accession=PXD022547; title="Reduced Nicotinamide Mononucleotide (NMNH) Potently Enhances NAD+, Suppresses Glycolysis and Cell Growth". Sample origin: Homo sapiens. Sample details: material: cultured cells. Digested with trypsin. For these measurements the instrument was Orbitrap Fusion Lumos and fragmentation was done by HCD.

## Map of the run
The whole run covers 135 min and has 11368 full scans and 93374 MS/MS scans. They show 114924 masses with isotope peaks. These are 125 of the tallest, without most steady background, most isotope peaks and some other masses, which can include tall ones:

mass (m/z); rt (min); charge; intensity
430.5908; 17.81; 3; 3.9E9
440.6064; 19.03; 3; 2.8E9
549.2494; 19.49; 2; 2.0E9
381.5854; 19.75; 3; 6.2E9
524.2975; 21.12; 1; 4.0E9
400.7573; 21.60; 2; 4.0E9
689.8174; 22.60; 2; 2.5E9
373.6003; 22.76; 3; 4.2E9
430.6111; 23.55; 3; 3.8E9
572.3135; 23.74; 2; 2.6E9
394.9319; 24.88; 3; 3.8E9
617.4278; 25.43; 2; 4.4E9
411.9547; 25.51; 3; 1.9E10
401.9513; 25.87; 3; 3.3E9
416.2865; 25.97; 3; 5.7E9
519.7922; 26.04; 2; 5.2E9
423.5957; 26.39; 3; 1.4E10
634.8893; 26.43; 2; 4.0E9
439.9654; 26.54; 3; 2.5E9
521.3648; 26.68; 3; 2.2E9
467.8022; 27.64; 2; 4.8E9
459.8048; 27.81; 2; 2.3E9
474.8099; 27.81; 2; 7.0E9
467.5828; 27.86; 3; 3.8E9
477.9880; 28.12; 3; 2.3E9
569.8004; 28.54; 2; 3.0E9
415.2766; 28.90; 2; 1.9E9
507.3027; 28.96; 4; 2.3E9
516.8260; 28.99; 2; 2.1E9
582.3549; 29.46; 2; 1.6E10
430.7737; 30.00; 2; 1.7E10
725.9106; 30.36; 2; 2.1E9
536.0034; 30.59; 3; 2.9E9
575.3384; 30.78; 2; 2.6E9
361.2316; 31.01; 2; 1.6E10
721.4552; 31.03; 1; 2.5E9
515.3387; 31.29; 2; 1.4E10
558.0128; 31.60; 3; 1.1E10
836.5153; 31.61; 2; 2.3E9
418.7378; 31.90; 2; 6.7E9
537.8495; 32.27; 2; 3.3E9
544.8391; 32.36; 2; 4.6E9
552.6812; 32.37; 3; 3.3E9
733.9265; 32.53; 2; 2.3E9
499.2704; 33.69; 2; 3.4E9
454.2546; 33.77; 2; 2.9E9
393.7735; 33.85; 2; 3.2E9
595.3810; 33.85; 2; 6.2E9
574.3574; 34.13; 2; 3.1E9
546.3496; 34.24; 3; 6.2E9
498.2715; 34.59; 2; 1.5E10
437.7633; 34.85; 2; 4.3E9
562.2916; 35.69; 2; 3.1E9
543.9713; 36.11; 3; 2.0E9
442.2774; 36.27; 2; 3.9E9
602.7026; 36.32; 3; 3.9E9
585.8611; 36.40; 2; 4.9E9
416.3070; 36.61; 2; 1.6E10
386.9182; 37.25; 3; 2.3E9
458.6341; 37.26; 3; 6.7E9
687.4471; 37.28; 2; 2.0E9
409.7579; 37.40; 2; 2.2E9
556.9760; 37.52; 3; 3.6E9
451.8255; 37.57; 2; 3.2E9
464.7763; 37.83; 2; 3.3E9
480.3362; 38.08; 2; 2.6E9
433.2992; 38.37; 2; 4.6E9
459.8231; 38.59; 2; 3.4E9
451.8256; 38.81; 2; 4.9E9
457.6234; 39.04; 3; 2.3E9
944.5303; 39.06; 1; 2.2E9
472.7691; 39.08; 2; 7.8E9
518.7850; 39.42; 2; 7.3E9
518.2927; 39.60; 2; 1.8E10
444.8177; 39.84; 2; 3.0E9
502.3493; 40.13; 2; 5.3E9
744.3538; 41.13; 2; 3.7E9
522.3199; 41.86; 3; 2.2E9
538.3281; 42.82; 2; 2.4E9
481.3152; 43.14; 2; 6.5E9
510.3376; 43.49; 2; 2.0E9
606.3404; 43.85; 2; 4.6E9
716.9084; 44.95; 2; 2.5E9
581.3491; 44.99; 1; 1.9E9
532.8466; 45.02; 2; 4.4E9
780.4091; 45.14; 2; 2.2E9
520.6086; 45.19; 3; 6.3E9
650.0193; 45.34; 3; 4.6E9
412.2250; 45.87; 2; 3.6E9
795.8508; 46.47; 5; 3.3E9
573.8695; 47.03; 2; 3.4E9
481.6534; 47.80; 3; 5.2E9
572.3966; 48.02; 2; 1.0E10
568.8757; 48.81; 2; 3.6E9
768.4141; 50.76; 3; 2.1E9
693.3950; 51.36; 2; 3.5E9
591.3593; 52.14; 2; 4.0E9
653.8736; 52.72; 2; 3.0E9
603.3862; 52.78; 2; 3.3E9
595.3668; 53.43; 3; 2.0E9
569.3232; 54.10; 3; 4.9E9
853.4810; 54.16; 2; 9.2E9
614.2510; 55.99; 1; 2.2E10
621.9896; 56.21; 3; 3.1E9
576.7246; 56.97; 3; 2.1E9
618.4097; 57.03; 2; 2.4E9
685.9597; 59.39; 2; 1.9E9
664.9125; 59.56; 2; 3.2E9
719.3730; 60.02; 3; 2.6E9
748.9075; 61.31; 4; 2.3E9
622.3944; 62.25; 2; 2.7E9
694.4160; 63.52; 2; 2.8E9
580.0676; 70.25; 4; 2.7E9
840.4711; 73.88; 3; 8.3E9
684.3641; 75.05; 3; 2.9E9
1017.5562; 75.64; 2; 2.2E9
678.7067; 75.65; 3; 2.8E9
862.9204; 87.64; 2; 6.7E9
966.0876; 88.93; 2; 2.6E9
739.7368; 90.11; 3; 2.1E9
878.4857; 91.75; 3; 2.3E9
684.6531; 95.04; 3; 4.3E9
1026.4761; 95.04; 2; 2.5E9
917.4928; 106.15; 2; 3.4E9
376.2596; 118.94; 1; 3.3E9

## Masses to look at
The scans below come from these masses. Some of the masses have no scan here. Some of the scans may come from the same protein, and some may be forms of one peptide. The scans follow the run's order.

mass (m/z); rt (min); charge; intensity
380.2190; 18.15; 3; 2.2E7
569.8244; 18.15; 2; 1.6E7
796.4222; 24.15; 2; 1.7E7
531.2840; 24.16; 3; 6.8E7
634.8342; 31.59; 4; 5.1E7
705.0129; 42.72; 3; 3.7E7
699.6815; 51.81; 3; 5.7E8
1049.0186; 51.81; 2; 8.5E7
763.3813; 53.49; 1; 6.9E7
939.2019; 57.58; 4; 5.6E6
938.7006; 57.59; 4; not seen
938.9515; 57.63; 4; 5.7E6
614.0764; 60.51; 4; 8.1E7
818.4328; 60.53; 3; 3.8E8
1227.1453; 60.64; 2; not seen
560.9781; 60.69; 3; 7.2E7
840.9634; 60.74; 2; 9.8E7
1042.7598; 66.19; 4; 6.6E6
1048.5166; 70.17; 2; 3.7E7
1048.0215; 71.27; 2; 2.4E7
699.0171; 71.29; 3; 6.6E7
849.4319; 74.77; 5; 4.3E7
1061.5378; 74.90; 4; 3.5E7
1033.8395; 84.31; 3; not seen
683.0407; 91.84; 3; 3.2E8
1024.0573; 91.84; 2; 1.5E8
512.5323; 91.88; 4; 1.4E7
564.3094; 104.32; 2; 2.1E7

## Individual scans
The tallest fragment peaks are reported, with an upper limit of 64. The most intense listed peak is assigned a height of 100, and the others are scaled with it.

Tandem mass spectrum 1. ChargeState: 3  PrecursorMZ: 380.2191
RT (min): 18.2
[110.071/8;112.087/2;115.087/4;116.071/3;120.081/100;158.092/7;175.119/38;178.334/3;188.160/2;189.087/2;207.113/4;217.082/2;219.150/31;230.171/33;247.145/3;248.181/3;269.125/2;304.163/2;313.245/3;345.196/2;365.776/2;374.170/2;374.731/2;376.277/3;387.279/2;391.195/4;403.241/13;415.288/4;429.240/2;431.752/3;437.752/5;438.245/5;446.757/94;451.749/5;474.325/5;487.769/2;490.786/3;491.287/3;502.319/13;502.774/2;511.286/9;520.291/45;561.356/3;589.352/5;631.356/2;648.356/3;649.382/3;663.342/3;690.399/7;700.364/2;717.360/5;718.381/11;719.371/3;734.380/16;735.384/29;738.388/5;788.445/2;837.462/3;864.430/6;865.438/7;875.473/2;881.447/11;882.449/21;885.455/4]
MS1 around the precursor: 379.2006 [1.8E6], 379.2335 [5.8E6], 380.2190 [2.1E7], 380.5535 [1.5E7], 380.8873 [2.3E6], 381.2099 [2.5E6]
Assigned peaks: {"immonium F": 120.081, "y6(2+)": 446.757, "y7(2+)": 520.291, "y1": 175.119, "cleaved tag": 230.171, "a2": 219.150, "int. SGK[TMT6plex]": 502.319, "y5(2+)": 403.241, "y7-H2O(2+)": 511.286, "y1-NH3": 158.092, "int. SGK[TMT6plex]S": 589.352, "y6-NH3(2+)": 438.245, "y6-H2O(2+)": 437.752, "int. GK[TMT6plex]": 415.288, "b4": 391.195, "b2": 247.145, "immonium R-NH3": 112.087, "y6-NH3": 875.473, "y5-NH3": 788.445, "y2": 304.163, "int. SE": 217.082, "int. SE-CO": 189.087, "b5(2+)": 374.731, "y3-NH3": 374.170}
Likeliest peptide: VFSGK[TMT6plex]SER
Chance of being right: 0.99
Next best: -
Source protein: Heterogeneous nuclear ribonucleoprotein L (HNRNPL, P14866)

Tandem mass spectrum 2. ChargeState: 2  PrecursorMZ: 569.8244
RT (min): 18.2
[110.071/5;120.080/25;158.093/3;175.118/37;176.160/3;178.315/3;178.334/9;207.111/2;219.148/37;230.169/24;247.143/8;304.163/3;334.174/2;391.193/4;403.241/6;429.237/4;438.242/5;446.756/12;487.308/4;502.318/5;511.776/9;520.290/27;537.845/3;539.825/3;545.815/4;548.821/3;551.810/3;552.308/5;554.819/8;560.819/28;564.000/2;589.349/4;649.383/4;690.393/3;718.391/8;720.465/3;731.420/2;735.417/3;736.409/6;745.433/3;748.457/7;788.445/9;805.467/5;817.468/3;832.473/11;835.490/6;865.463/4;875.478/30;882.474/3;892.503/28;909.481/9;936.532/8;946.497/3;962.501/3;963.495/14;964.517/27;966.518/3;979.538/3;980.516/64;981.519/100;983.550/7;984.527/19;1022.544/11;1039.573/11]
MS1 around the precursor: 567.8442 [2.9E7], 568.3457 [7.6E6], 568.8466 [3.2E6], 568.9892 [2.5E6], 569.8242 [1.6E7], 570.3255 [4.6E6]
Same neutral mass as scan 1, at another charge and at about the same time. Recurring here: scan 1's b2, b4, y1, y2, y5(2+), y6(2+) and y7(2+).
Assigned peaks: {"a2": 219.148, "y1": 175.118, "y6-NH3": 875.478, "prec-H2O(2+)": 560.819, "y6": 892.503, "y7(2+)": 520.290, "b7": 964.517, "immonium F": 120.080, "cleaved tag": 230.169, "y6(2+)": 446.756, "y7-NH3": 1022.544, "y7": 1039.573, "y7-NH3(2+)": 511.776, "y5-NH3": 788.445, "b2": 247.143, "a7": 936.532, "b5": 748.457, "y5(2+)": 403.241, "b6": 835.490, "int. SGK[TMT6plex]": 502.318, "y5": 805.467, "y6-NH3(2+)": 438.242, "int. SGK[TMT6plex]S": 589.349, "int. FSGK[TMT6plex]": 649.383, "b4": 391.193, "b6-H2O": 817.468, "y2": 304.163, "y1-NH3": 158.093, "b5-NH3": 731.420, "b3": 334.174}
Likeliest peptide: VFSGK[TMT6plex]SER
Chance of being right: 0.99
Next best: -
Source protein: Heterogeneous nuclear ribonucleoprotein L (HNRNPL, P14866)

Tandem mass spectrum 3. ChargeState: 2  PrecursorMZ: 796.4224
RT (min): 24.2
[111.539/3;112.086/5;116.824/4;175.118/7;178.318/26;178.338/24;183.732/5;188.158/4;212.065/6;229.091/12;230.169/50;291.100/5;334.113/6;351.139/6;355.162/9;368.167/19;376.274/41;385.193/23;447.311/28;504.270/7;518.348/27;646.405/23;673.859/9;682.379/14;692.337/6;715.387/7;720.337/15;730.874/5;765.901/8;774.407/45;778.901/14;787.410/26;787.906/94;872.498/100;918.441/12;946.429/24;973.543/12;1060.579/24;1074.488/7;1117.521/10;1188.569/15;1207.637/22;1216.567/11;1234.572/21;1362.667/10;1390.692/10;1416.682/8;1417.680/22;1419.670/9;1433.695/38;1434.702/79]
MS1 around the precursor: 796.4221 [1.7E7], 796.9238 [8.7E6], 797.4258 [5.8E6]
Assigned peaks: {"y6": 872.498, "prec-NH3(2+)": 787.906, "cleaved tag": 230.169, "y1": 376.274, "y2": 447.311, "y3": 518.348, "prec-H2O(2+)": 787.410, "y8": 1060.579, "b8": 946.429, "y4": 646.405, "b3": 385.193, "y9": 1207.637, "b3-NH3": 368.167, "a11": 1188.569, "b6": 720.337, "y10(2+)": 682.379, "a8": 918.441, "y7": 973.543, "b2": 229.091, "b11": 1216.567, "int. PEQ": 355.162, "y10-NH3(2+)": 673.859, "b9": 1074.488, "b2-NH3": 212.065, "immonium R-NH3": 112.086}
Likeliest peptide: NNRFSTPEQAAK[TMT6plex]
Chance of being right: 0.99
Next best: -
Source protein: Heterogeneous nuclear ribonucleoprotein L (HNRNPL, P14866)

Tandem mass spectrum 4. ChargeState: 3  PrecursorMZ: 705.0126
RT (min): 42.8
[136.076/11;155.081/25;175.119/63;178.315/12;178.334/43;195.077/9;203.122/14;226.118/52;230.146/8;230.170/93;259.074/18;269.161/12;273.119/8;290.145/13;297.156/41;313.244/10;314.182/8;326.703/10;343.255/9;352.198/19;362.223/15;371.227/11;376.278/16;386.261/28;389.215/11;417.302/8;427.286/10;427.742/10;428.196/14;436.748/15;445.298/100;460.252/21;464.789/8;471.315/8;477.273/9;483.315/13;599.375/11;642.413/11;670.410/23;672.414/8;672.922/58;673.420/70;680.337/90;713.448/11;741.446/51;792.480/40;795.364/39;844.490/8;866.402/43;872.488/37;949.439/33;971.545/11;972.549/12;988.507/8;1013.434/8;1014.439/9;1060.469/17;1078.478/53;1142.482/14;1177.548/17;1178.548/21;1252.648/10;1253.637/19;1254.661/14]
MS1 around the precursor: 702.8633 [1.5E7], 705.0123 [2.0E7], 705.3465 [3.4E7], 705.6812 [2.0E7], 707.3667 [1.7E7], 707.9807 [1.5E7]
Assigned peaks: {"b2": 445.298, "cleaved tag": 230.170, "y6": 680.337, "y1": 175.119, "y10-CH4SO": 1078.478, "int. PGA": 226.118, "b6": 741.446, "y8": 866.402, "int. PGAA": 297.156, "y7": 795.364, "b7": 872.488, "y9-CH4SO": 949.439, "int. PG": 155.081, "b5": 670.410, "y4": 460.252, "y11-CH4SO isotope": 1178.548, "y11-CH4SO": 1177.548, "b7(2+)": 436.748, "b6-H2O(2+)": 362.223, "y10": 1142.482, "int. PGAAM": 428.196, "y2": 290.145, "b4": 599.375, "immonium Y": 136.076, "b6(2+)": 371.227, "a6": 713.448, "y3": 389.215, "a5": 642.413, "b2-H2O": 427.286, "b5-H2O(2+)": 326.703, "b7-H2O(2+)": 427.742, "y9 isotope": 1014.439, "b8-H2O(2+)": 477.273, "a2": 417.302, "y2-NH3": 273.119, "a7": 844.490, "y9": 1013.434}
Likeliest peptide: SK[TMT6plex]PGAAMVEM[Oxidation]ADGYAVDR
Chance of being right: 0.99
Next best: -
Source protein: Heterogeneous nuclear ribonucleoprotein L (HNRNPL, P14866)

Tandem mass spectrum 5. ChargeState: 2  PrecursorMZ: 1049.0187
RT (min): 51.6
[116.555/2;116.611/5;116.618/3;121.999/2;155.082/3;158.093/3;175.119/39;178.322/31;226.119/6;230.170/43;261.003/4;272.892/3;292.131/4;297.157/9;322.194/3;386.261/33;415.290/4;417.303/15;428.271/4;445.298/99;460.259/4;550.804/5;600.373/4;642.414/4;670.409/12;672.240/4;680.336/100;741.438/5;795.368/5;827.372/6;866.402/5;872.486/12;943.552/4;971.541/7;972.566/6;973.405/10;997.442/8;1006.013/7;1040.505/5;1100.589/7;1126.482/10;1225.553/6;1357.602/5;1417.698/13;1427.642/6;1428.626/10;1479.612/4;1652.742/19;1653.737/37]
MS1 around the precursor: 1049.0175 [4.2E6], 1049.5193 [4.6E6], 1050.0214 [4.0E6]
Against scan 4, this peptide measures about 15.99 Da lighter. Shared peaks include that scan's b2, b5, b6, b7, y1, y6, y7 and y8. Moved by the same mass: that scan's y9 to 997.442, y10 to 1126.482.
Assigned peaks: {"y6": 680.336, "b2": 445.298, "cleaved tag": 230.170, "y1": 175.119, "y16 isotope": 1653.737, "y16": 1652.742, "a2": 417.303, "b12": 1417.698, "b7": 872.486, "b5": 670.409, "y10": 1126.482, "int. PGAA": 297.157, "y9": 997.442, "b9": 1100.589, "int. PGA": 226.119, "y11": 1225.553, "y13": 1427.642, "b9(2+)": 550.804, "b6": 741.438, "y8": 866.402, "y7": 795.368, "prec-NH3(2+)": 1040.505, "a5": 642.414, "int. GYA": 292.131, "b2-NH3": 428.271, "y1-NH3": 158.093, "int. PG": 155.082}
Likeliest peptide: SK[TMT6plex]PGAAMVEMADGYAVDR
Chance of being right: 0.99
Next best: -
Source protein: Heterogeneous nuclear ribonucleoprotein L (HNRNPL, P14866)

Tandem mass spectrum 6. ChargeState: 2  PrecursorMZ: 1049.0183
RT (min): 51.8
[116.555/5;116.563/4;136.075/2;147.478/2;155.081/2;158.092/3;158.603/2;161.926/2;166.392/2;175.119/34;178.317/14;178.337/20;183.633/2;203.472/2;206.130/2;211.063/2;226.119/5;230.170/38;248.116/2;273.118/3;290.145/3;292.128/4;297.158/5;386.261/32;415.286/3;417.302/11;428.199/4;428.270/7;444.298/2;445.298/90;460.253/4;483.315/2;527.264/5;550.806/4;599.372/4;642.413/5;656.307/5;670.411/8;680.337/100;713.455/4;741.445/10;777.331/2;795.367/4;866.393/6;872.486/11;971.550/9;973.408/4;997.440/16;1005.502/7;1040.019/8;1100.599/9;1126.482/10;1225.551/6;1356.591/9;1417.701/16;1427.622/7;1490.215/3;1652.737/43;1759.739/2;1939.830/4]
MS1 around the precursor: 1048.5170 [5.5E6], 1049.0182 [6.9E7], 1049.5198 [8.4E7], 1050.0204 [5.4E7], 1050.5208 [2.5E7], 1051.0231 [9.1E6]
Same precursor as scan 5 and at about the same time. Shared peaks include scan 5's y6, y7, y8, y9, y10, y11, y13 and y16.
Assigned peaks: {"y6": 680.337, "b2": 445.298, "y16": 1652.737, "cleaved tag": 230.170, "y1": 175.119, "y9": 997.440, "b12": 1417.701, "a2": 417.302, "b7": 872.486, "b6": 741.445, "y10": 1126.482, "y12": 1356.591, "b8": 971.550, "b9": 1100.599, "b5": 670.411, "prec-H2O(2+)": 1040.019, "y17(2+)": 1005.502, "b2-NH3": 428.270, "y13": 1427.622, "y11": 1225.551, "y8": 866.393, "int. PGAAMV": 527.264, "int. PGAA": 297.158, "int. PGA": 226.119, "a5": 642.413, "b9(2+)": 550.806, "a6": 713.455, "y4": 460.253, "int. PGAAM": 428.199, "b4": 599.372, "y7": 795.367, "int. GYA": 292.128, "y1-NH3": 158.092, "y2": 290.145, "y2-NH3": 273.118, "int. PG": 155.081, "immonium Y": 136.075}
Likeliest peptide: SK[TMT6plex]PGAAMVEMADGYAVDR
Chance of being right: 0.99
Next best: -
Source protein: Heterogeneous nuclear ribonucleoprotein L (HNRNPL, P14866)

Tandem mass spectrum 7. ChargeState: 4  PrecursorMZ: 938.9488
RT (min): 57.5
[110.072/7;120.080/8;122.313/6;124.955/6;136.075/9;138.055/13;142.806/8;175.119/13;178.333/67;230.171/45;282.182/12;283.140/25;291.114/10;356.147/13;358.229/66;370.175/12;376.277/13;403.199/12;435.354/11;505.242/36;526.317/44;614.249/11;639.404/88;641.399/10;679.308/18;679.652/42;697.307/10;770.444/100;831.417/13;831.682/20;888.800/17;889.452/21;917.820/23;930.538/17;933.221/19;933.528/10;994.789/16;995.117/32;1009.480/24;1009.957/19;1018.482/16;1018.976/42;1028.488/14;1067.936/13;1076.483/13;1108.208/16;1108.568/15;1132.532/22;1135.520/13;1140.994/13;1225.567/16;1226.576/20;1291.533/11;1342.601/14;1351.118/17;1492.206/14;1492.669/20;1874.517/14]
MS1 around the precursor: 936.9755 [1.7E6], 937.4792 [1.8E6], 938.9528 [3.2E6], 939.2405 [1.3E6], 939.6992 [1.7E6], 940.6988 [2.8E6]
Assigned peaks: {"b5": 770.444, "b4": 639.404, "b1": 358.229, "cleaved tag": 230.171, "b3": 526.317, "y15(2+) isotope": 1018.976, "y8(2+)": 505.242, "y24(3+) isotope": 995.117, "int. PGQ": 283.140, "y8": 1009.480, "y15-NH3(2+)": 1009.957, "y24(3+)": 994.789, "y19(2+)": 1225.567, "y15(2+)": 1018.482, "y1": 175.119, "y3": 403.199, "int. PAI": 282.182, "int. PGQS": 370.175, "immonium Y": 136.075, "immonium F": 120.080}
Likeliest peptide: [TMT6plex]-QPAIMPGQSYGLEDGSC[Carbamidomethyl]SYK[TMT6plex]DFSESRNNR via the M+1 peak
Chance of being right: 0.45
Next best: [TMT6plex]-QPAIMPGQ[Deamidated]SYGLEDGSC[Carbamidomethyl]SYK[TMT6plex]DFSESRNNR [0.20]; another sequence or form [0.35]
The 1 Da shift has two readings: isotope or deamidation.
Source protein: Heterogeneous nuclear ribonucleoprotein L (HNRNPL, P14866), if the peptide is right

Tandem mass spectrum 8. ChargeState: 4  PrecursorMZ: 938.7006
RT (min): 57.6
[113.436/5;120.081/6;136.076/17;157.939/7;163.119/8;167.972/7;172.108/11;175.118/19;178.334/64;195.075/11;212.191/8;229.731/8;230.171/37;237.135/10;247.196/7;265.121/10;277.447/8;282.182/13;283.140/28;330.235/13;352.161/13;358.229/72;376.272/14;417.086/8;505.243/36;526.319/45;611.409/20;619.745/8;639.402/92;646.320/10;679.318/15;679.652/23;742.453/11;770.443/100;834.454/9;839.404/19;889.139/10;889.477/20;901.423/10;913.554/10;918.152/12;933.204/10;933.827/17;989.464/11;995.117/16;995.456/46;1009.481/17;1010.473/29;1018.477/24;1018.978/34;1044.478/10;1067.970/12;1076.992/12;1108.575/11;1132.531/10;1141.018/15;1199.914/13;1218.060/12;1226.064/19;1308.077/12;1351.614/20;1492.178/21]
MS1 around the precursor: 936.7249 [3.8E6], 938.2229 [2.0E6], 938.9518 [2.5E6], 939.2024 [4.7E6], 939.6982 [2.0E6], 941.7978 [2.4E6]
Assigned peaks: {"b5": 770.443, "b4": 639.402, "b1": 358.229, "b3": 526.319, "cleaved tag": 230.171, "y8(2+)": 505.243, "y15(2+) isotope": 1018.978, "int. PGQ": 283.140, "y15(2+)": 1018.477, "y15(3+) isotope": 679.652, "a4": 611.409, "y1": 175.118, "y8": 1009.481, "immonium Y": 136.076, "y15(3+)": 679.318, "int. PAI": 282.182, "a1": 330.235, "a5": 742.453, "immonium F": 120.081}
Likeliest peptide: [TMT6plex]-QPAIMPGQSYGLEDGSC[Carbamidomethyl]SYK[TMT6plex]DFSESRNNR
Chance of being right: 0.90
Next best: -
Source protein: Heterogeneous nuclear ribonucleoprotein L (HNRNPL, P14866)

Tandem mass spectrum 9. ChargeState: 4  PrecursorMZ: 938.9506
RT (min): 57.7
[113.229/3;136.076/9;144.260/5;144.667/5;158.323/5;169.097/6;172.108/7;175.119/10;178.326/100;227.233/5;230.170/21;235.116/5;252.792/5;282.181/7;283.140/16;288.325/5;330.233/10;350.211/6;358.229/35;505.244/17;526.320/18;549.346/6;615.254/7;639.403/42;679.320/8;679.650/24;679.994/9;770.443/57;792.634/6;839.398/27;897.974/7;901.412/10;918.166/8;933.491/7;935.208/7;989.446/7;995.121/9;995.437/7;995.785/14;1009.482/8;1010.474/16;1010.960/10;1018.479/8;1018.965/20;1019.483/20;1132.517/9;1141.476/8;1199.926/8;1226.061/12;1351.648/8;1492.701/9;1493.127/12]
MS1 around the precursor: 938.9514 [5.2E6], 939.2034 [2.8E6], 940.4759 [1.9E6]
Assigned peaks: {"b5": 770.443, "b4": 639.403, "b1": 358.229, "y15(3+) isotope": 679.650, "cleaved tag": 230.170, "b3": 526.320, "y8(2+)": 505.244, "int. PGQ": 283.140, "a1": 330.233, "y1": 175.119, "immonium Y": 136.076, "y8": 1009.482, "y15(3+)": 679.320, "y15(2+)": 1018.479, "int. PAI": 282.181}
Likeliest peptide: [TMT6plex]-QPAIMPGQSYGLEDGSC[Carbamidomethyl]SYK[TMT6plex]DFSESRNNR via the M+1 peak
Chance of being right: 0.90
Next best: -
Source protein: Heterogeneous nuclear ribonucleoprotein L (HNRNPL, P14866)

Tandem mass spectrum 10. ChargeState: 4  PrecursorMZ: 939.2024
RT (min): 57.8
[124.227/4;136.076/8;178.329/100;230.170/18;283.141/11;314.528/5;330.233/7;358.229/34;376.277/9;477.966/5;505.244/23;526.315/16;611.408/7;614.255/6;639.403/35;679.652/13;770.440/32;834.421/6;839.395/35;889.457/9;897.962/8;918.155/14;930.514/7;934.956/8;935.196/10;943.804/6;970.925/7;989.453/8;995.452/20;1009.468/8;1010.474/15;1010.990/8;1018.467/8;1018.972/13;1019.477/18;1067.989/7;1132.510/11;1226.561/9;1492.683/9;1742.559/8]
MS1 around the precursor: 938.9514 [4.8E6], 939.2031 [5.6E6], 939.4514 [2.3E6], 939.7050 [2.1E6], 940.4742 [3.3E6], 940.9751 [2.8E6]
Assigned peaks: {"b4": 639.403, "b1": 358.229, "b5": 770.440, "y8(2+)": 505.244, "y15(2+) 2nd isotope": 1019.477, "cleaved tag": 230.170, "b3": 526.315, "y8 isotope": 1010.474, "y15(2+) isotope": 1018.972, "int. PGQ": 283.141, "immonium Y": 136.076, "y8": 1009.468, "y15(2+)": 1018.467, "a1": 330.233, "a4": 611.408}
Likeliest peptide: [TMT6plex]-QPAIMPGQSYGLEDGSC[Carbamidomethyl]SYK[TMT6plex]DFSESRNNR via the M+2 peak
Chance of being right: 0.60
Next best: another sequence or form [0.40]
Source protein: Heterogeneous nuclear ribonucleoprotein L (HNRNPL, P14866), if the peptide is right

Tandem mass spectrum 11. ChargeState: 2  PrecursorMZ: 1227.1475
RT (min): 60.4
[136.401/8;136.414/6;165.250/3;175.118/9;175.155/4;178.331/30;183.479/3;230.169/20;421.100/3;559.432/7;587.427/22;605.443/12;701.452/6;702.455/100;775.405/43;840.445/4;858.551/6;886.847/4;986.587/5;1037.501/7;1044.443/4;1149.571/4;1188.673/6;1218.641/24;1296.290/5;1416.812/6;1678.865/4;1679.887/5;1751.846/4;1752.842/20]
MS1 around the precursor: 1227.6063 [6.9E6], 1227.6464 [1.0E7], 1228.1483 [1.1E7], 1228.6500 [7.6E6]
Assigned peaks: {"b2": 702.455, "y7": 775.405, "prec-NH3(2+)": 1218.641, "b1": 587.427, "cleaved tag": 230.169, "y1": 175.118, "a1": 559.432, "y9": 1037.501, "b4": 858.551, "b7": 1188.673, "b9": 1416.812, "b5": 986.587, "y16": 1751.846, "b11": 1678.865}
Likeliest peptide: [TMT6plex]-K[TMT6plex]N[Deamidated]GVQAMVEFDSVQSAQR
Chance of being right: 0.85
Next best: another sequence or form [0.15]
Source protein: Heterogeneous nuclear ribonucleoprotein L (HNRNPL, P14866)

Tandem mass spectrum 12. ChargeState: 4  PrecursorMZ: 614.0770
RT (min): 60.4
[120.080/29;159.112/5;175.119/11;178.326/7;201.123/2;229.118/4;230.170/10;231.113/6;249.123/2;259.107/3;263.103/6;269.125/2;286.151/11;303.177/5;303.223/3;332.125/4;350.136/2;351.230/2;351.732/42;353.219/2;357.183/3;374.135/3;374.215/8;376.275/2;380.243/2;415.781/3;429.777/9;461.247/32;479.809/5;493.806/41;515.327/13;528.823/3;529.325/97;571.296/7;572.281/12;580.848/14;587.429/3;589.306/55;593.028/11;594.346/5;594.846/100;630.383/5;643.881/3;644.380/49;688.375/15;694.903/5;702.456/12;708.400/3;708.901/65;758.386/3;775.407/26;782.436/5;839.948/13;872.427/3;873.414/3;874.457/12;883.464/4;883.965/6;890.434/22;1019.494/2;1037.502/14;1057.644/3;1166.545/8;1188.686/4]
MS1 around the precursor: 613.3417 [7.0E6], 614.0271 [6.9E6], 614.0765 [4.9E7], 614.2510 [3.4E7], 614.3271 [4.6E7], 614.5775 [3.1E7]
The same neutral mass as scan 11, at another charge and at about the same time. The peaks in common include scan 11's b1, b2, b7, y1, y7 and y9.
Assigned peaks: {"b7(2+)": 594.846, "b6(2+)": 529.325, "b9(2+)": 708.901, "y5": 589.306, "b8(2+)": 644.380, "b2(2+)": 351.732, "b5(2+)": 493.806, "y4": 461.247, "immonium F": 120.080, "y7": 775.407, "y8": 890.434, "y6": 688.375, "y9": 1037.502, "b11(2+)": 839.948, "y5-NH3": 572.281, "b2": 702.456, "b12-H2O(2+)": 874.457, "y1": 175.119, "y2-NH3": 286.151, "cleaved tag": 230.170, "b4(2+)": 429.777, "y3": 374.215, "y10": 1166.545, "y5-H2O": 571.296, "b12(2+) isotope": 883.965, "int. FD": 263.103, "y2": 303.177, "b10(2+)": 782.436, "int. FDS-H2O": 332.125, "b12(2+)": 883.464, "int. VE": 229.118, "b7": 1188.686, "b1": 587.429, "y8-NH3": 873.414, "b6": 1057.644, "y7-NH3": 758.386, "y8-H2O": 872.427, "y9-H2O": 1019.494, "int. VE-CO": 201.123, "b3(2+)": 380.243, "int. FDS": 350.136}
Likeliest peptide: [TMT6plex]-K[TMT6plex]N[Deamidated]GVQAMVEFDSVQSAQR
Chance of being right: 0.99
Next best: -
Source protein: Heterogeneous nuclear ribonucleoprotein L (HNRNPL, P14866)

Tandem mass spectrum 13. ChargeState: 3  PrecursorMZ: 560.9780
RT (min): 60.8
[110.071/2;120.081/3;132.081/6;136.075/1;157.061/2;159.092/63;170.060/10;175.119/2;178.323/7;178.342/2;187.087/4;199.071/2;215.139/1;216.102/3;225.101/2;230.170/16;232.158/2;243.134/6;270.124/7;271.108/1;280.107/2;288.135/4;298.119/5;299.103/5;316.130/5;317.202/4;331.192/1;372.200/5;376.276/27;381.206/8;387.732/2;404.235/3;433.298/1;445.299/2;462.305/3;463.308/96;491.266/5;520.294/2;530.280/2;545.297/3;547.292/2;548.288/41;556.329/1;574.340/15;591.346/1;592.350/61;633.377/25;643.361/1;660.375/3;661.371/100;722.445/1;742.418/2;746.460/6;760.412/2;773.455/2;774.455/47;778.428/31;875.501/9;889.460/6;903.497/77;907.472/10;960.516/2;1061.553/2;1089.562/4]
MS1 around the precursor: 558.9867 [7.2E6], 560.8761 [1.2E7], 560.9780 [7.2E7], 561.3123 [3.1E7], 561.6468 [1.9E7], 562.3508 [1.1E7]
Assigned peaks: {"b5": 661.371, "y2": 463.308, "b7": 903.497, "immonium W": 159.092, "y3": 592.350, "b6": 774.455, "b4": 548.288, "y4": 778.428, "y1": 376.276, "a5": 633.377, "cleaved tag": 230.170, "y3-H2O": 574.340, "y5": 907.472, "a7": 875.501, "y4-NH3(2+)": 381.206, "y5-H2O": 889.460, "int. LE": 243.134, "a6": 746.460, "int. EW-H2O": 298.119, "int. EW": 316.130, "b3": 491.266, "int. EW-CO": 288.135, "b1": 317.202, "b2": 404.235, "a4": 520.294, "y2(2+)": 232.158, "y4-H2O": 760.412, "y2-H2O": 445.299, "b4-H2O": 530.280, "int. LE-CO": 215.139, "b5-H2O": 643.361}
Likeliest peptide: [TMT6plex]-SSSGLLEWESK[TMT6plex]
Chance of being right: 0.99
Next best: -
Source protein: Heterogeneous nuclear ribonucleoprotein L (HNRNPL, P14866)

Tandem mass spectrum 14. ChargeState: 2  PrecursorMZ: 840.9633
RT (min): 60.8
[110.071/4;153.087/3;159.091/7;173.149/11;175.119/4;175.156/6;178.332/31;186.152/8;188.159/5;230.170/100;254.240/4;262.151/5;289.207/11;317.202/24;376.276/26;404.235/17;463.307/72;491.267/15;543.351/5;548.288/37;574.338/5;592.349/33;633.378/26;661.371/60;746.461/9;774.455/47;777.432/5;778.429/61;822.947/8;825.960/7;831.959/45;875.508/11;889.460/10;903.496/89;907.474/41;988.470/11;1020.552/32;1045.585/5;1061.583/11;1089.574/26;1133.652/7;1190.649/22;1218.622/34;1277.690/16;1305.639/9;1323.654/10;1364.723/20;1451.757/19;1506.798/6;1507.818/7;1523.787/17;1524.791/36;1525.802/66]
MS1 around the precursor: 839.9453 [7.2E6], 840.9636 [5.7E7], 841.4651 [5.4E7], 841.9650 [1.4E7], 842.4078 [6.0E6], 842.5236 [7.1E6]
The same neutral mass as scan 13, in a different charge state and at about the same time. Recurring here: scan 13's b5, b6, b7, y1, y2, y3, y4 and y5.
Assigned peaks: {"cleaved tag": 230.170, "b7": 903.496, "y2": 463.307, "y4": 778.429, "b5": 661.371, "b6": 774.455, "prec-H2O(2+)": 831.959, "y5": 907.474, "b4": 548.288, "b9": 1218.622, "y3": 592.349, "y6": 1020.552, "b8": 1089.574, "y1": 376.276, "a5": 633.378, "b1": 317.202, "y8": 1190.649, "y10": 1364.723, "b2": 404.235, "y9": 1277.690, "b3": 491.267, "a7": 875.508, "a1": 289.207, "a8": 1061.583, "y5-H2O": 889.460, "a6": 746.461, "b10": 1305.639, "immonium W": 159.091, "y7": 1133.652, "y3-H2O": 574.338}
Likeliest peptide: [TMT6plex]-SSSGLLEWESK[TMT6plex]
Chance of being right: 0.99
Next best: -
Source protein: Heterogeneous nuclear ribonucleoprotein L (HNRNPL, P14866)

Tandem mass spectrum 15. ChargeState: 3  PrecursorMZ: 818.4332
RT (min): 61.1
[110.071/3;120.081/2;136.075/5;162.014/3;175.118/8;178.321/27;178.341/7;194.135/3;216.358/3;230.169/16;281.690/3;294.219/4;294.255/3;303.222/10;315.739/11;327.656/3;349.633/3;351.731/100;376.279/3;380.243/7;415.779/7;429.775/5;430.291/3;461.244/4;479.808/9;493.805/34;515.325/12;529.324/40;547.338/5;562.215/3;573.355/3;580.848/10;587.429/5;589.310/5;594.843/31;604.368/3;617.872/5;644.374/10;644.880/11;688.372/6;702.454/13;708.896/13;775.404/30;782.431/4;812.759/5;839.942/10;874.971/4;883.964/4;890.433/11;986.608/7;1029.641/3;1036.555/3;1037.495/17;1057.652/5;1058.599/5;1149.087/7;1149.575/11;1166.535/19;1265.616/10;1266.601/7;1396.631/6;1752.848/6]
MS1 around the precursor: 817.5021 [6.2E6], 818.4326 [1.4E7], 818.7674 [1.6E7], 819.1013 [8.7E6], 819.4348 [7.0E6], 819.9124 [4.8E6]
Same neutral mass as scan 12, in a different charge state. Shared peaks include scan 12's y1, y4, y5, y6, y7, y8, y9 and y10.
Assigned peaks: {"b2(2+)": 351.731, "b6(2+)": 529.324, "b5(2+)": 493.805, "b7(2+)": 594.843, "y7": 775.404, "y10": 1166.535, "y9": 1037.495, "cleaved tag": 230.169, "b9(2+)": 708.896, "b2": 702.454, "b8(2+) isotope": 644.880, "y8": 890.433, "b8(2+)": 644.374, "y11": 1265.616, "b11(2+)": 839.942, "y1": 175.118, "b3(2+)": 380.243, "b5": 986.608, "y12": 1396.631, "y6": 688.372, "y5": 589.310, "b4(2+)": 429.775, "prec-NH3(3+)": 812.759, "b6": 1057.652, "b1": 587.429, "b10(2+)": 782.431, "b1(2+)": 294.219, "y4": 461.244, "a6": 1029.641, "immonium F": 120.081}
Likeliest peptide: [TMT6plex]-K[TMT6plex]N[Deamidated]GVQAMVEFDSVQSAQR
Chance of being right: 0.99
Next best: -
Source protein: Heterogeneous nuclear ribonucleoprotein L (HNRNPL, P14866)

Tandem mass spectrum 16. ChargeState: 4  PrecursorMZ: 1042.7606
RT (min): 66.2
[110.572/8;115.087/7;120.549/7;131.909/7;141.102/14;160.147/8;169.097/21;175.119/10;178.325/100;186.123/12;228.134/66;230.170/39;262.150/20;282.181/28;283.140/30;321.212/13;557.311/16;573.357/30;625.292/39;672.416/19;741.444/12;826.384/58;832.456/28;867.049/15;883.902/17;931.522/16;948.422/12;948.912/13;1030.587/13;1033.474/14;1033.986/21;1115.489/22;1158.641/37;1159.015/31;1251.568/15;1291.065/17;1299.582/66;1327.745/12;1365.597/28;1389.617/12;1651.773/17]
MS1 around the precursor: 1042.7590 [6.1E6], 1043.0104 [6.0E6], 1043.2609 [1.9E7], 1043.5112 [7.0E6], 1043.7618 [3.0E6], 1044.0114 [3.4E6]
Assigned peaks: {"b2": 228.134, "y21(2+)": 1299.582, "y12(2+)": 826.384, "cleaved tag": 230.170, "y5": 625.292, "b8": 1158.641, "int. PGQ": 283.140, "int. SK[TMT6plex]Q": 573.357, "int. PAI": 282.181, "y2": 262.150, "y21-NH3(2+)": 1291.065, "y12": 1651.773, "y13(2+)": 883.902, "y16(2+)": 1033.474, "b7": 1030.587, "y14(2+)": 948.422, "y1": 175.119}
Likeliest peptide: LNVC[Carbamidomethyl]VSK[TMT6plex]QPAIMPGQSYGLEDGSC[Carbamidomethyl]SYK[TMT6plex]DFSESR
Chance of being right: 0.90
Next best: -
Source protein: Heterogeneous nuclear ribonucleoprotein L (HNRNPL, P14866)

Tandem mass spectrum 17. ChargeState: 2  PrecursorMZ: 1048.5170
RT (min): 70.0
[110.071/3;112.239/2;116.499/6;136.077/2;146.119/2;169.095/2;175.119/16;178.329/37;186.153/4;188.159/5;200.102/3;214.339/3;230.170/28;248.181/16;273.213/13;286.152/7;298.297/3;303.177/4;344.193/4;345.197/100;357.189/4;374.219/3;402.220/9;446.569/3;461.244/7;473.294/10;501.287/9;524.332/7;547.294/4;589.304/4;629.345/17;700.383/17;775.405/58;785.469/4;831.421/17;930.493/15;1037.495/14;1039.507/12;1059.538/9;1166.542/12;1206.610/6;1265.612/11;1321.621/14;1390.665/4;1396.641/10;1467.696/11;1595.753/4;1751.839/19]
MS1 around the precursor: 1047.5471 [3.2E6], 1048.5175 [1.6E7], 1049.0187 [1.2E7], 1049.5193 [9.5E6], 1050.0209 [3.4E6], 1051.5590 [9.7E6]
Relative to scan 15, the neutral mass is about 357.26 Da lighter. Recurring here: that scan's y1, y4, y5, y7, y9, y10, y11 and y12. Shifted by that mass: that scan's b2 to 345.197 (b1 here), b5 to 629.345 (b4 here), b6 to 700.383 (b5 here).
Assigned peaks: {"b1": 345.197, "y7": 775.405, "cleaved tag": 230.170, "y16": 1751.839, "b4": 629.345, "b6": 831.421, "b5": 700.383, "y1": 175.119, "b7": 930.493, "y9": 1037.495, "b10": 1321.621, "y10": 1166.542, "prec-H2O(2+)": 1039.507, "y13": 1467.696, "y11": 1265.612, "y12": 1396.641, "a3": 473.294, "b2": 402.220, "b3": 501.287, "b8": 1059.538, "y2-NH3": 286.152, "y4": 461.244, "b9": 1206.610, "y14": 1595.753, "b11-H2O": 1390.665, "y5": 589.304, "y2": 303.177, "y3-NH3": 357.189, "int. QA": 200.102, "y3": 374.219}
Likeliest peptide: [TMT6plex]-N[Deamidated]GVQAMVEFDSVQSAQR
Chance of being right: 0.99
Next best: -
Source protein: Heterogeneous nuclear ribonucleoprotein L (HNRNPL, P14866)

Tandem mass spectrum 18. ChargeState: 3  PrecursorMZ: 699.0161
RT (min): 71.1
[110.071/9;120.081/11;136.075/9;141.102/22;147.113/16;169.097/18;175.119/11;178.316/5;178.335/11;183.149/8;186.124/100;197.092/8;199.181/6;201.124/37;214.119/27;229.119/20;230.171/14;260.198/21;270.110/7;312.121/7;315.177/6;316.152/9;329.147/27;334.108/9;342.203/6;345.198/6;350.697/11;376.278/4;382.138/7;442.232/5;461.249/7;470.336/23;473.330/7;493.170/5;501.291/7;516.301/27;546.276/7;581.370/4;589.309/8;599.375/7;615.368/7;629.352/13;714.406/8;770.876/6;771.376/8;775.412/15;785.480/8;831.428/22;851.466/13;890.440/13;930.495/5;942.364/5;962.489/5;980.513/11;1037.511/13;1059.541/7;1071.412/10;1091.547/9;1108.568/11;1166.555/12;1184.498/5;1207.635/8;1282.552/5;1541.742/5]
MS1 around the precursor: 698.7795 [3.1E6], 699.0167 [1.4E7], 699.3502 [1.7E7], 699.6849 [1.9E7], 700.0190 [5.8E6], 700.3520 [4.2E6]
Against scan 17, this peptide measures about 0.99 Da lighter. Shared peaks include that scan's y1, y4, y5, y7, y9 and y10.
Assigned peaks: {"y7": 775.412, "cleaved tag": 230.171, "y8": 890.440, "y9": 1037.511, "y10": 1166.555, "y1": 175.119, "immonium F": 120.081, "y5": 589.309, "y4": 461.249}
Likeliest peptide: [TMT6plex]-NGVQAMVEFDSVQSAQR
Chance of being right: 0.90
Next best: -
Source protein: Heterogeneous nuclear ribonucleoprotein L (HNRNPL, P14866)

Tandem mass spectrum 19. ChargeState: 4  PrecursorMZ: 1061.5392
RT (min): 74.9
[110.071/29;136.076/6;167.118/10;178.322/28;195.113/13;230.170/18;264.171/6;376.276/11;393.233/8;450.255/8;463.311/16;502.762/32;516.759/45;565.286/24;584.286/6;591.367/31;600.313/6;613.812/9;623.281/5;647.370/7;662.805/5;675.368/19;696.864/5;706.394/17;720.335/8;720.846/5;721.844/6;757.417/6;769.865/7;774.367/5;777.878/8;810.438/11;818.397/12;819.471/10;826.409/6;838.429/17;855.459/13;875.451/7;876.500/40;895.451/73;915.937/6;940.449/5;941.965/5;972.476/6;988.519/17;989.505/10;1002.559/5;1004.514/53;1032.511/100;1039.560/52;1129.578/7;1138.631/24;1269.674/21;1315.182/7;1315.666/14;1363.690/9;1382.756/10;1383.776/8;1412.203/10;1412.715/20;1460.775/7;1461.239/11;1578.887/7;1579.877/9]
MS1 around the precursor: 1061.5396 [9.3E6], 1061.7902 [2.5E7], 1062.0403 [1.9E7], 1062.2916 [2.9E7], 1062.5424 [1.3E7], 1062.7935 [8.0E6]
Assigned peaks: {"b7": 1032.511, "b6": 895.451, "a7": 1004.514, "y7": 1039.560, "b7(2+)": 516.759, "y6": 876.500, "y3": 591.367, "immonium H": 110.071, "b8(2+)": 565.286, "y8": 1138.631, "y9": 1269.674, "y24(2+) isotope": 1412.715, "b4": 675.368, "cleaved tag": 230.170, "y4": 706.394, "b5": 838.429, "y2": 463.311, "int. PP": 195.113, "a5": 810.438, "y1": 376.276, "y5": 819.471, "int. PP-CO": 167.118, "y24(2+)": 1412.203, "y10": 1382.756, "b9(2+)": 613.812, "y12 isotope": 1579.877, "y23(2+)": 1363.690, "b1": 393.233, "b2": 450.255, "y12": 1578.887, "a4": 647.370, "immonium Y": 136.076}
Likeliest peptide: [TMT6plex]-YGPQYGHPPPPPPPPEYGPHADSPVLMVYGLDQSK[TMT6plex]
Chance of being right: 0.99
Next best: -
Source protein: Heterogeneous nuclear ribonucleoprotein L (HNRNPL, P14866)

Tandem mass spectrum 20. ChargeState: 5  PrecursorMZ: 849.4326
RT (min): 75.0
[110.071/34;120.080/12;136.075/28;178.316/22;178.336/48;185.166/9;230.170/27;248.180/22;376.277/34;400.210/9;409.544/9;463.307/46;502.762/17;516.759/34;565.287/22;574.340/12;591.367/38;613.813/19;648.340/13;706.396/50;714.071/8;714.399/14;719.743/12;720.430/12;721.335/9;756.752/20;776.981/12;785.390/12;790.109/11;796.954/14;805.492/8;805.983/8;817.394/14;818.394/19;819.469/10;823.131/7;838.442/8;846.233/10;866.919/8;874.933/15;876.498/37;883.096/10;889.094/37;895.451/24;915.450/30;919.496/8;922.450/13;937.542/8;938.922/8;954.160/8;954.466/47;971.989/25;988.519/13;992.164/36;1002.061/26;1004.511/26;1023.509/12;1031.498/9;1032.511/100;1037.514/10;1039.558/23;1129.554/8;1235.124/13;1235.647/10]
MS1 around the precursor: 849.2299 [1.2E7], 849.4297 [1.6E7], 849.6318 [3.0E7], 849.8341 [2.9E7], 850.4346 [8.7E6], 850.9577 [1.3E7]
The same neutral mass as scan 19, at another charge and at about the same time. The peaks in common include that scan's b9(2+), y1, y2, y3, y4, y5, y6 and y7.
Assigned peaks: {"b7": 1032.511, "y4": 706.396, "b25(3+)": 954.466, "y2": 463.307, "y3": 591.367, "b23(3+)": 889.094, "y6": 876.498, "b26(3+)": 992.164, "immonium H": 110.071, "b7(2+)": 516.759, "y1": 376.277, "immonium Y": 136.075, "cleaved tag": 230.170, "a7": 1004.511, "b6": 895.451, "y7": 1039.558, "b8(2+)": 565.287, "b9(2+)": 613.813, "y3-NH3": 574.340, "y5": 819.469, "b8": 1129.554}
Likeliest peptide: [TMT6plex]-YGPQYGHPPPPPPPPEYGPHADSPVLMVYGLDQSK[TMT6plex]
Chance of being right: 0.90
Next best: -
Source protein: Heterogeneous nuclear ribonucleoprotein L (HNRNPL, P14866)

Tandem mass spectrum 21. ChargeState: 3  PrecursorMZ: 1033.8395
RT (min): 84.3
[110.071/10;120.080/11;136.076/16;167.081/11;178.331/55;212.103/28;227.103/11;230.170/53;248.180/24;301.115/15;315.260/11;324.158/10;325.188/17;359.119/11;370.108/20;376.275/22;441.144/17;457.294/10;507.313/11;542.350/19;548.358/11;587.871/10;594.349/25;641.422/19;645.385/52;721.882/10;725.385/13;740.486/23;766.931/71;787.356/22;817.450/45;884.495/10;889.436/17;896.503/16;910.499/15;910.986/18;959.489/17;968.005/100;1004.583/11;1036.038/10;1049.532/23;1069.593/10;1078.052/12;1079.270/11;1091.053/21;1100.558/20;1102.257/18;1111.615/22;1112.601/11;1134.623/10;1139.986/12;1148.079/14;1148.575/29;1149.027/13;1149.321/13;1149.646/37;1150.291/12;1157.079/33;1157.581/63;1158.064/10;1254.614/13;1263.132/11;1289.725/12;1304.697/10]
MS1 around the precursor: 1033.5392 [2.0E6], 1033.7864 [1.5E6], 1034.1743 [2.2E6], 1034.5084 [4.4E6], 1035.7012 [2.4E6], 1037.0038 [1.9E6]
Assigned peaks: {"b12(2+)": 968.005, "b9(2+)": 766.931, "b15(2+) isotope": 1157.581, "cleaved tag": 230.170, "b7(2+)": 645.385, "b10(2+)": 817.450, "b15(2+)": 1157.079, "b15-NH3(2+)": 1148.575, "b13(2+)": 1049.532, "y8": 787.356, "b14-H2O(2+)": 1091.053, "int. PNL": 325.188, "b12-NH3(2+)": 959.489, "immonium Y": 136.076, "b11(2+)": 910.499, "y3-H2O": 301.115, "b15-H2O(2+)": 1148.079, "a1": 315.260, "y4-NH3": 359.119, "immonium F": 120.080, "b2": 457.294, "b6(2+)": 587.871}
Likeliest peptide: [TMT6plex]-LNVFK[TMT6plex]NDQDTWDYTNPNLSGQGD
Chance of being right: 0.90
Next best: -
Source protein: Heterogeneous nuclear ribonucleoprotein L (HNRNPL, P14866)

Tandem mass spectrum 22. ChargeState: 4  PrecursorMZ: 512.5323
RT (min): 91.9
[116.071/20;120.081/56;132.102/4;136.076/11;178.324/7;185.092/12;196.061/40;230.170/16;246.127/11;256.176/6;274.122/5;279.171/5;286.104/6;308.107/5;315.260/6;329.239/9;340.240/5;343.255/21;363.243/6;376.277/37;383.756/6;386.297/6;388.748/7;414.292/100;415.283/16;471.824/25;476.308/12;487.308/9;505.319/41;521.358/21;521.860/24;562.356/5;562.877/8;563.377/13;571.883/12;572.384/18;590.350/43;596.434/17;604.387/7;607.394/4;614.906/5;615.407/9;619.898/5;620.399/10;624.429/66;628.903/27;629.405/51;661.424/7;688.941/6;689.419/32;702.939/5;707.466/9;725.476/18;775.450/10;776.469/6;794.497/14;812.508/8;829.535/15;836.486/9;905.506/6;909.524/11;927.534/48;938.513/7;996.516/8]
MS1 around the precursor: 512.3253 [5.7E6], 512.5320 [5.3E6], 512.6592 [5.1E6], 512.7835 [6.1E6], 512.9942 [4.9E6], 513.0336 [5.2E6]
Assigned peaks: {"immonium F": 120.081, "b3": 590.350, "y2": 505.319, "y1": 376.277, "b4": 689.419, "cleaved tag": 230.170, "b2": 476.308, "immonium Y": 136.076, "y5": 775.450, "b5": 836.486, "y2-H2O": 487.308, "b1": 329.239, "b6": 996.516, "y6": 938.513, "y3": 604.387, "a4": 661.424, "a3": 562.356}
Likeliest peptide: [TMT6plex]-VFNVFC[Carbamidomethyl]LYGNVEK[TMT6plex]
Chance of being right: 0.99
Next best: -
Source protein: Heterogeneous nuclear ribonucleoprotein L (HNRNPL, P14866)

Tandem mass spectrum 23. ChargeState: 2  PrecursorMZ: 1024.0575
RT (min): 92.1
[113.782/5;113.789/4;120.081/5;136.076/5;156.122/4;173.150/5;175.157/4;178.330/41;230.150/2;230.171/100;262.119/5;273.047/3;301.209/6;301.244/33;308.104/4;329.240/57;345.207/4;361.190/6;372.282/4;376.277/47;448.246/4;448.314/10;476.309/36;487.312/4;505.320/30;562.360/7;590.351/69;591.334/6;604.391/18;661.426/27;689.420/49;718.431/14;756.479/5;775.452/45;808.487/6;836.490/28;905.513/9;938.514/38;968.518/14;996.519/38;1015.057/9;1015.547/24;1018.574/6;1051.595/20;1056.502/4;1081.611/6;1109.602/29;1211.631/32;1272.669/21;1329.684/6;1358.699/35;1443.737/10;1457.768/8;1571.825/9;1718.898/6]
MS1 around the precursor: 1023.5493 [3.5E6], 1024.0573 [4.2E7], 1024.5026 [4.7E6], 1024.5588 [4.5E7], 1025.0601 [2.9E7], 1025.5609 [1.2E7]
Same neutral mass as scan 22, at another charge and at about the same time. Shared peaks include that scan's b4, b5, b6, y1, y2, y3, y5 and y6.
Assigned peaks: {"cleaved tag": 230.171, "b3": 590.351, "b1": 329.240, "b4": 689.420, "y1": 376.277, "y5": 775.452, "y6": 938.514, "b6": 996.519, "b2": 476.309, "y9": 1358.699, "a1": 301.244, "y8": 1211.631, "y2": 505.320, "b7": 1109.602, "b5": 836.490, "a4": 661.426, "prec-NH3(2+)": 1015.547, "b8": 1272.669, "y7": 1051.595, "y3": 604.391, "a6": 968.518, "y4": 718.431, "b10": 1443.737, "a2": 448.314, "prec-H2O(2+)": 1015.057, "y11": 1571.825, "y10": 1457.768, "a3": 562.360, "b9": 1329.684, "int. FNV": 361.190, "a7": 1081.611, "int. FN": 262.119, "immonium Y": 136.076, "immonium F": 120.081, "y2-H2O": 487.312}
Likeliest peptide: [TMT6plex]-VFNVFC[Carbamidomethyl]LYGNVEK[TMT6plex]
Chance of being right: 0.99
Next best: -
Source protein: Heterogeneous nuclear ribonucleoprotein L (HNRNPL, P14866)

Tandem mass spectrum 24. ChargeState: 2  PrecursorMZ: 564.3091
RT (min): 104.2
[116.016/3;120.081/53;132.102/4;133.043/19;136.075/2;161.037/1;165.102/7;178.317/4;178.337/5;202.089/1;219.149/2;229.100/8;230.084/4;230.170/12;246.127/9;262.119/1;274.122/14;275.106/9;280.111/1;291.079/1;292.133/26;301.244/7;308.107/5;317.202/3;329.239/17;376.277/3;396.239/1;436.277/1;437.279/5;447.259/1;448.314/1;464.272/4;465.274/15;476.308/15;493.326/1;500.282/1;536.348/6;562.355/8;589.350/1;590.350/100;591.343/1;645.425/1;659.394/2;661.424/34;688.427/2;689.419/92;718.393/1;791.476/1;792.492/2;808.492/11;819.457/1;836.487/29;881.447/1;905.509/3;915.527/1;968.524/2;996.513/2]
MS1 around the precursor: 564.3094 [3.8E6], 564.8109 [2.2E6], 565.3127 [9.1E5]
Against scan 22, the neutral mass is about 919.50 Da lighter. The peaks in common include scan 22's b1, b2, b3, b4, b5 and b6.
Assigned peaks: {"b3": 590.350, "b4": 689.419, "immonium F": 120.081, "a4": 661.424, "b5": 836.487, "y2": 292.133, "immonium C(cam)": 133.043, "b1": 329.239, "b2": 476.308, "y2-H2O": 274.122, "cleaved tag": 230.170, "a5": 808.492, "a3": 562.355, "a1": 301.244, "int. FC[Carbamidomethyl]": 308.107, "y1": 132.102, "a6": 968.524, "b6": 996.513, "a2": 448.314, "int. FN": 262.119, "int. FC[Carbamidomethyl]-CO": 280.111, "b5-NH3": 819.457}
Likeliest peptide: [TMT6plex]-VFNVFC[Carbamidomethyl]L
Chance of being right: 0.99
Next best: -
Source protein: Heterogeneous nuclear ribonucleoprotein L (HNRNPL, P14866)

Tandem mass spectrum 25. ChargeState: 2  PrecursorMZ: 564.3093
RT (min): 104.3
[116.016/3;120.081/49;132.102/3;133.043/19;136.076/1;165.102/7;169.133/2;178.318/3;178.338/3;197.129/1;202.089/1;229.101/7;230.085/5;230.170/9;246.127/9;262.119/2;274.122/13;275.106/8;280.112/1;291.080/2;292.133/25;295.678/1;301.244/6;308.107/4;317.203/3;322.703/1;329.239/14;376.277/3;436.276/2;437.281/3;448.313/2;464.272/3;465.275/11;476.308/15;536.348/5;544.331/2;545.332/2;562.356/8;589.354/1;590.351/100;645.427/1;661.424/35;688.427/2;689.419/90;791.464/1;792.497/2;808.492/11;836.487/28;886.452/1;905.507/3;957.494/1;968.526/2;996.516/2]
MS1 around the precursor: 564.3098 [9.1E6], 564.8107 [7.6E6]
Same precursor as scan 24 and at about the same time. The peaks in common include scan 24's b1, b2, b3, b4, b5, b6, y1 and y2.
Assigned peaks: {"b3": 590.351, "b4": 689.419, "immonium F": 120.081, "a4": 661.424, "b5": 836.487, "y2": 292.133, "immonium C(cam)": 133.043, "b2": 476.308, "b1": 329.239, "y2-H2O": 274.122, "a5": 808.492, "cleaved tag": 230.170, "a3": 562.356, "a1": 301.244, "int. FC[Carbamidomethyl]": 308.107, "y1": 132.102, "a6": 968.526, "b6": 996.516, "a2": 448.313, "int. FN": 262.119, "int. FC[Carbamidomethyl]-CO": 280.112}
Likeliest peptide: [TMT6plex]-VFNVFC[Carbamidomethyl]L
Chance of being right: 0.99
Next best: -
Source protein: Heterogeneous nuclear ribonucleoprotein L (HNRNPL, P14866)

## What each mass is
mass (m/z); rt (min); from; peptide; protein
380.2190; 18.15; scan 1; VFSGK[TMT6plex]SER; HNRNPL
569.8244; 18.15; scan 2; VFSGK[TMT6plex]SER; HNRNPL
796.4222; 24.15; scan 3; NNRFSTPEQAAK[TMT6plex]; HNRNPL
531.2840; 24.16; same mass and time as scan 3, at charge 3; NNRFSTPEQAAK[TMT6plex]; HNRNPL
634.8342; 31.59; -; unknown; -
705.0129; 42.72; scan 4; SK[TMT6plex]PGAAMVEM[Oxidation]ADGYAVDR; HNRNPL
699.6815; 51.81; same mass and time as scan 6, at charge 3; SK[TMT6plex]PGAAMVEMADGYAVDR; HNRNPL
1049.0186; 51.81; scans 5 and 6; SK[TMT6plex]PGAAMVEMADGYAVDR; HNRNPL
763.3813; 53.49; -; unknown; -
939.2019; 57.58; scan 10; [TMT6plex]-QPAIMPGQSYGLEDGSC[Carbamidomethyl]SYK[TMT6plex]DFSESRNNR via the M+2 peak (uncertain); HNRNPL, if the peptide is right
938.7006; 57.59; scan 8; [TMT6plex]-QPAIMPGQSYGLEDGSC[Carbamidomethyl]SYK[TMT6plex]DFSESRNNR; HNRNPL
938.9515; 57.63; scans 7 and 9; [TMT6plex]-QPAIMPGQSYGLEDGSC[Carbamidomethyl]SYK[TMT6plex]DFSESRNNR via the M+1 peak; HNRNPL
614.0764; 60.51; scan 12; [TMT6plex]-K[TMT6plex]N[Deamidated]GVQAMVEFDSVQSAQR; HNRNPL
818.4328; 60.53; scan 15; [TMT6plex]-K[TMT6plex]N[Deamidated]GVQAMVEFDSVQSAQR; HNRNPL
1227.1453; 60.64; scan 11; [TMT6plex]-K[TMT6plex]N[Deamidated]GVQAMVEFDSVQSAQR; HNRNPL
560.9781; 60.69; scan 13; [TMT6plex]-SSSGLLEWESK[TMT6plex]; HNRNPL
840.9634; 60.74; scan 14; [TMT6plex]-SSSGLLEWESK[TMT6plex]; HNRNPL
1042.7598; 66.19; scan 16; LNVC[Carbamidomethyl]VSK[TMT6plex]QPAIMPGQSYGLEDGSC[Carbamidomethyl]SYK[TMT6plex]DFSESR; HNRNPL
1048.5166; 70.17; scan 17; [TMT6plex]-N[Deamidated]GVQAMVEFDSVQSAQR; HNRNPL
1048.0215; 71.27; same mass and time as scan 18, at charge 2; [TMT6plex]-NGVQAMVEFDSVQSAQR; HNRNPL
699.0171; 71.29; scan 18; [TMT6plex]-NGVQAMVEFDSVQSAQR; HNRNPL
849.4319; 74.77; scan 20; [TMT6plex]-YGPQYGHPPPPPPPPEYGPHADSPVLMVYGLDQSK[TMT6plex]; HNRNPL
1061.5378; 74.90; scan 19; [TMT6plex]-YGPQYGHPPPPPPPPEYGPHADSPVLMVYGLDQSK[TMT6plex]; HNRNPL
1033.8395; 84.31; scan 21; [TMT6plex]-LNVFK[TMT6plex]NDQDTWDYTNPNLSGQGD; HNRNPL
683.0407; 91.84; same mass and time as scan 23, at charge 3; [TMT6plex]-VFNVFC[Carbamidomethyl]LYGNVEK[TMT6plex]; HNRNPL
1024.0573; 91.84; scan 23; [TMT6plex]-VFNVFC[Carbamidomethyl]LYGNVEK[TMT6plex]; HNRNPL
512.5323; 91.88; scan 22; [TMT6plex]-VFNVFC[Carbamidomethyl]LYGNVEK[TMT6plex]; HNRNPL
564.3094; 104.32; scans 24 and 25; [TMT6plex]-VFNVFC[Carbamidomethyl]L; HNRNPL

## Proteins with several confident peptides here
- Scans 1, 2, 3, 4, 5, 6, 8, 9, 11, 12, 13, 14, 15, 16, 17, 18, 19, 20, 21, 22, 23, 24 and 25: 12 peptides of Heterogeneous nuclear ribonucleoprotein L (HNRNPL, P14866). These scans cover residues 229-246, 273-295, 359-393, 399-411, 417-434, 449-493 and 534-552 of its 589 residues. Scans 7 and 10 may belong here too.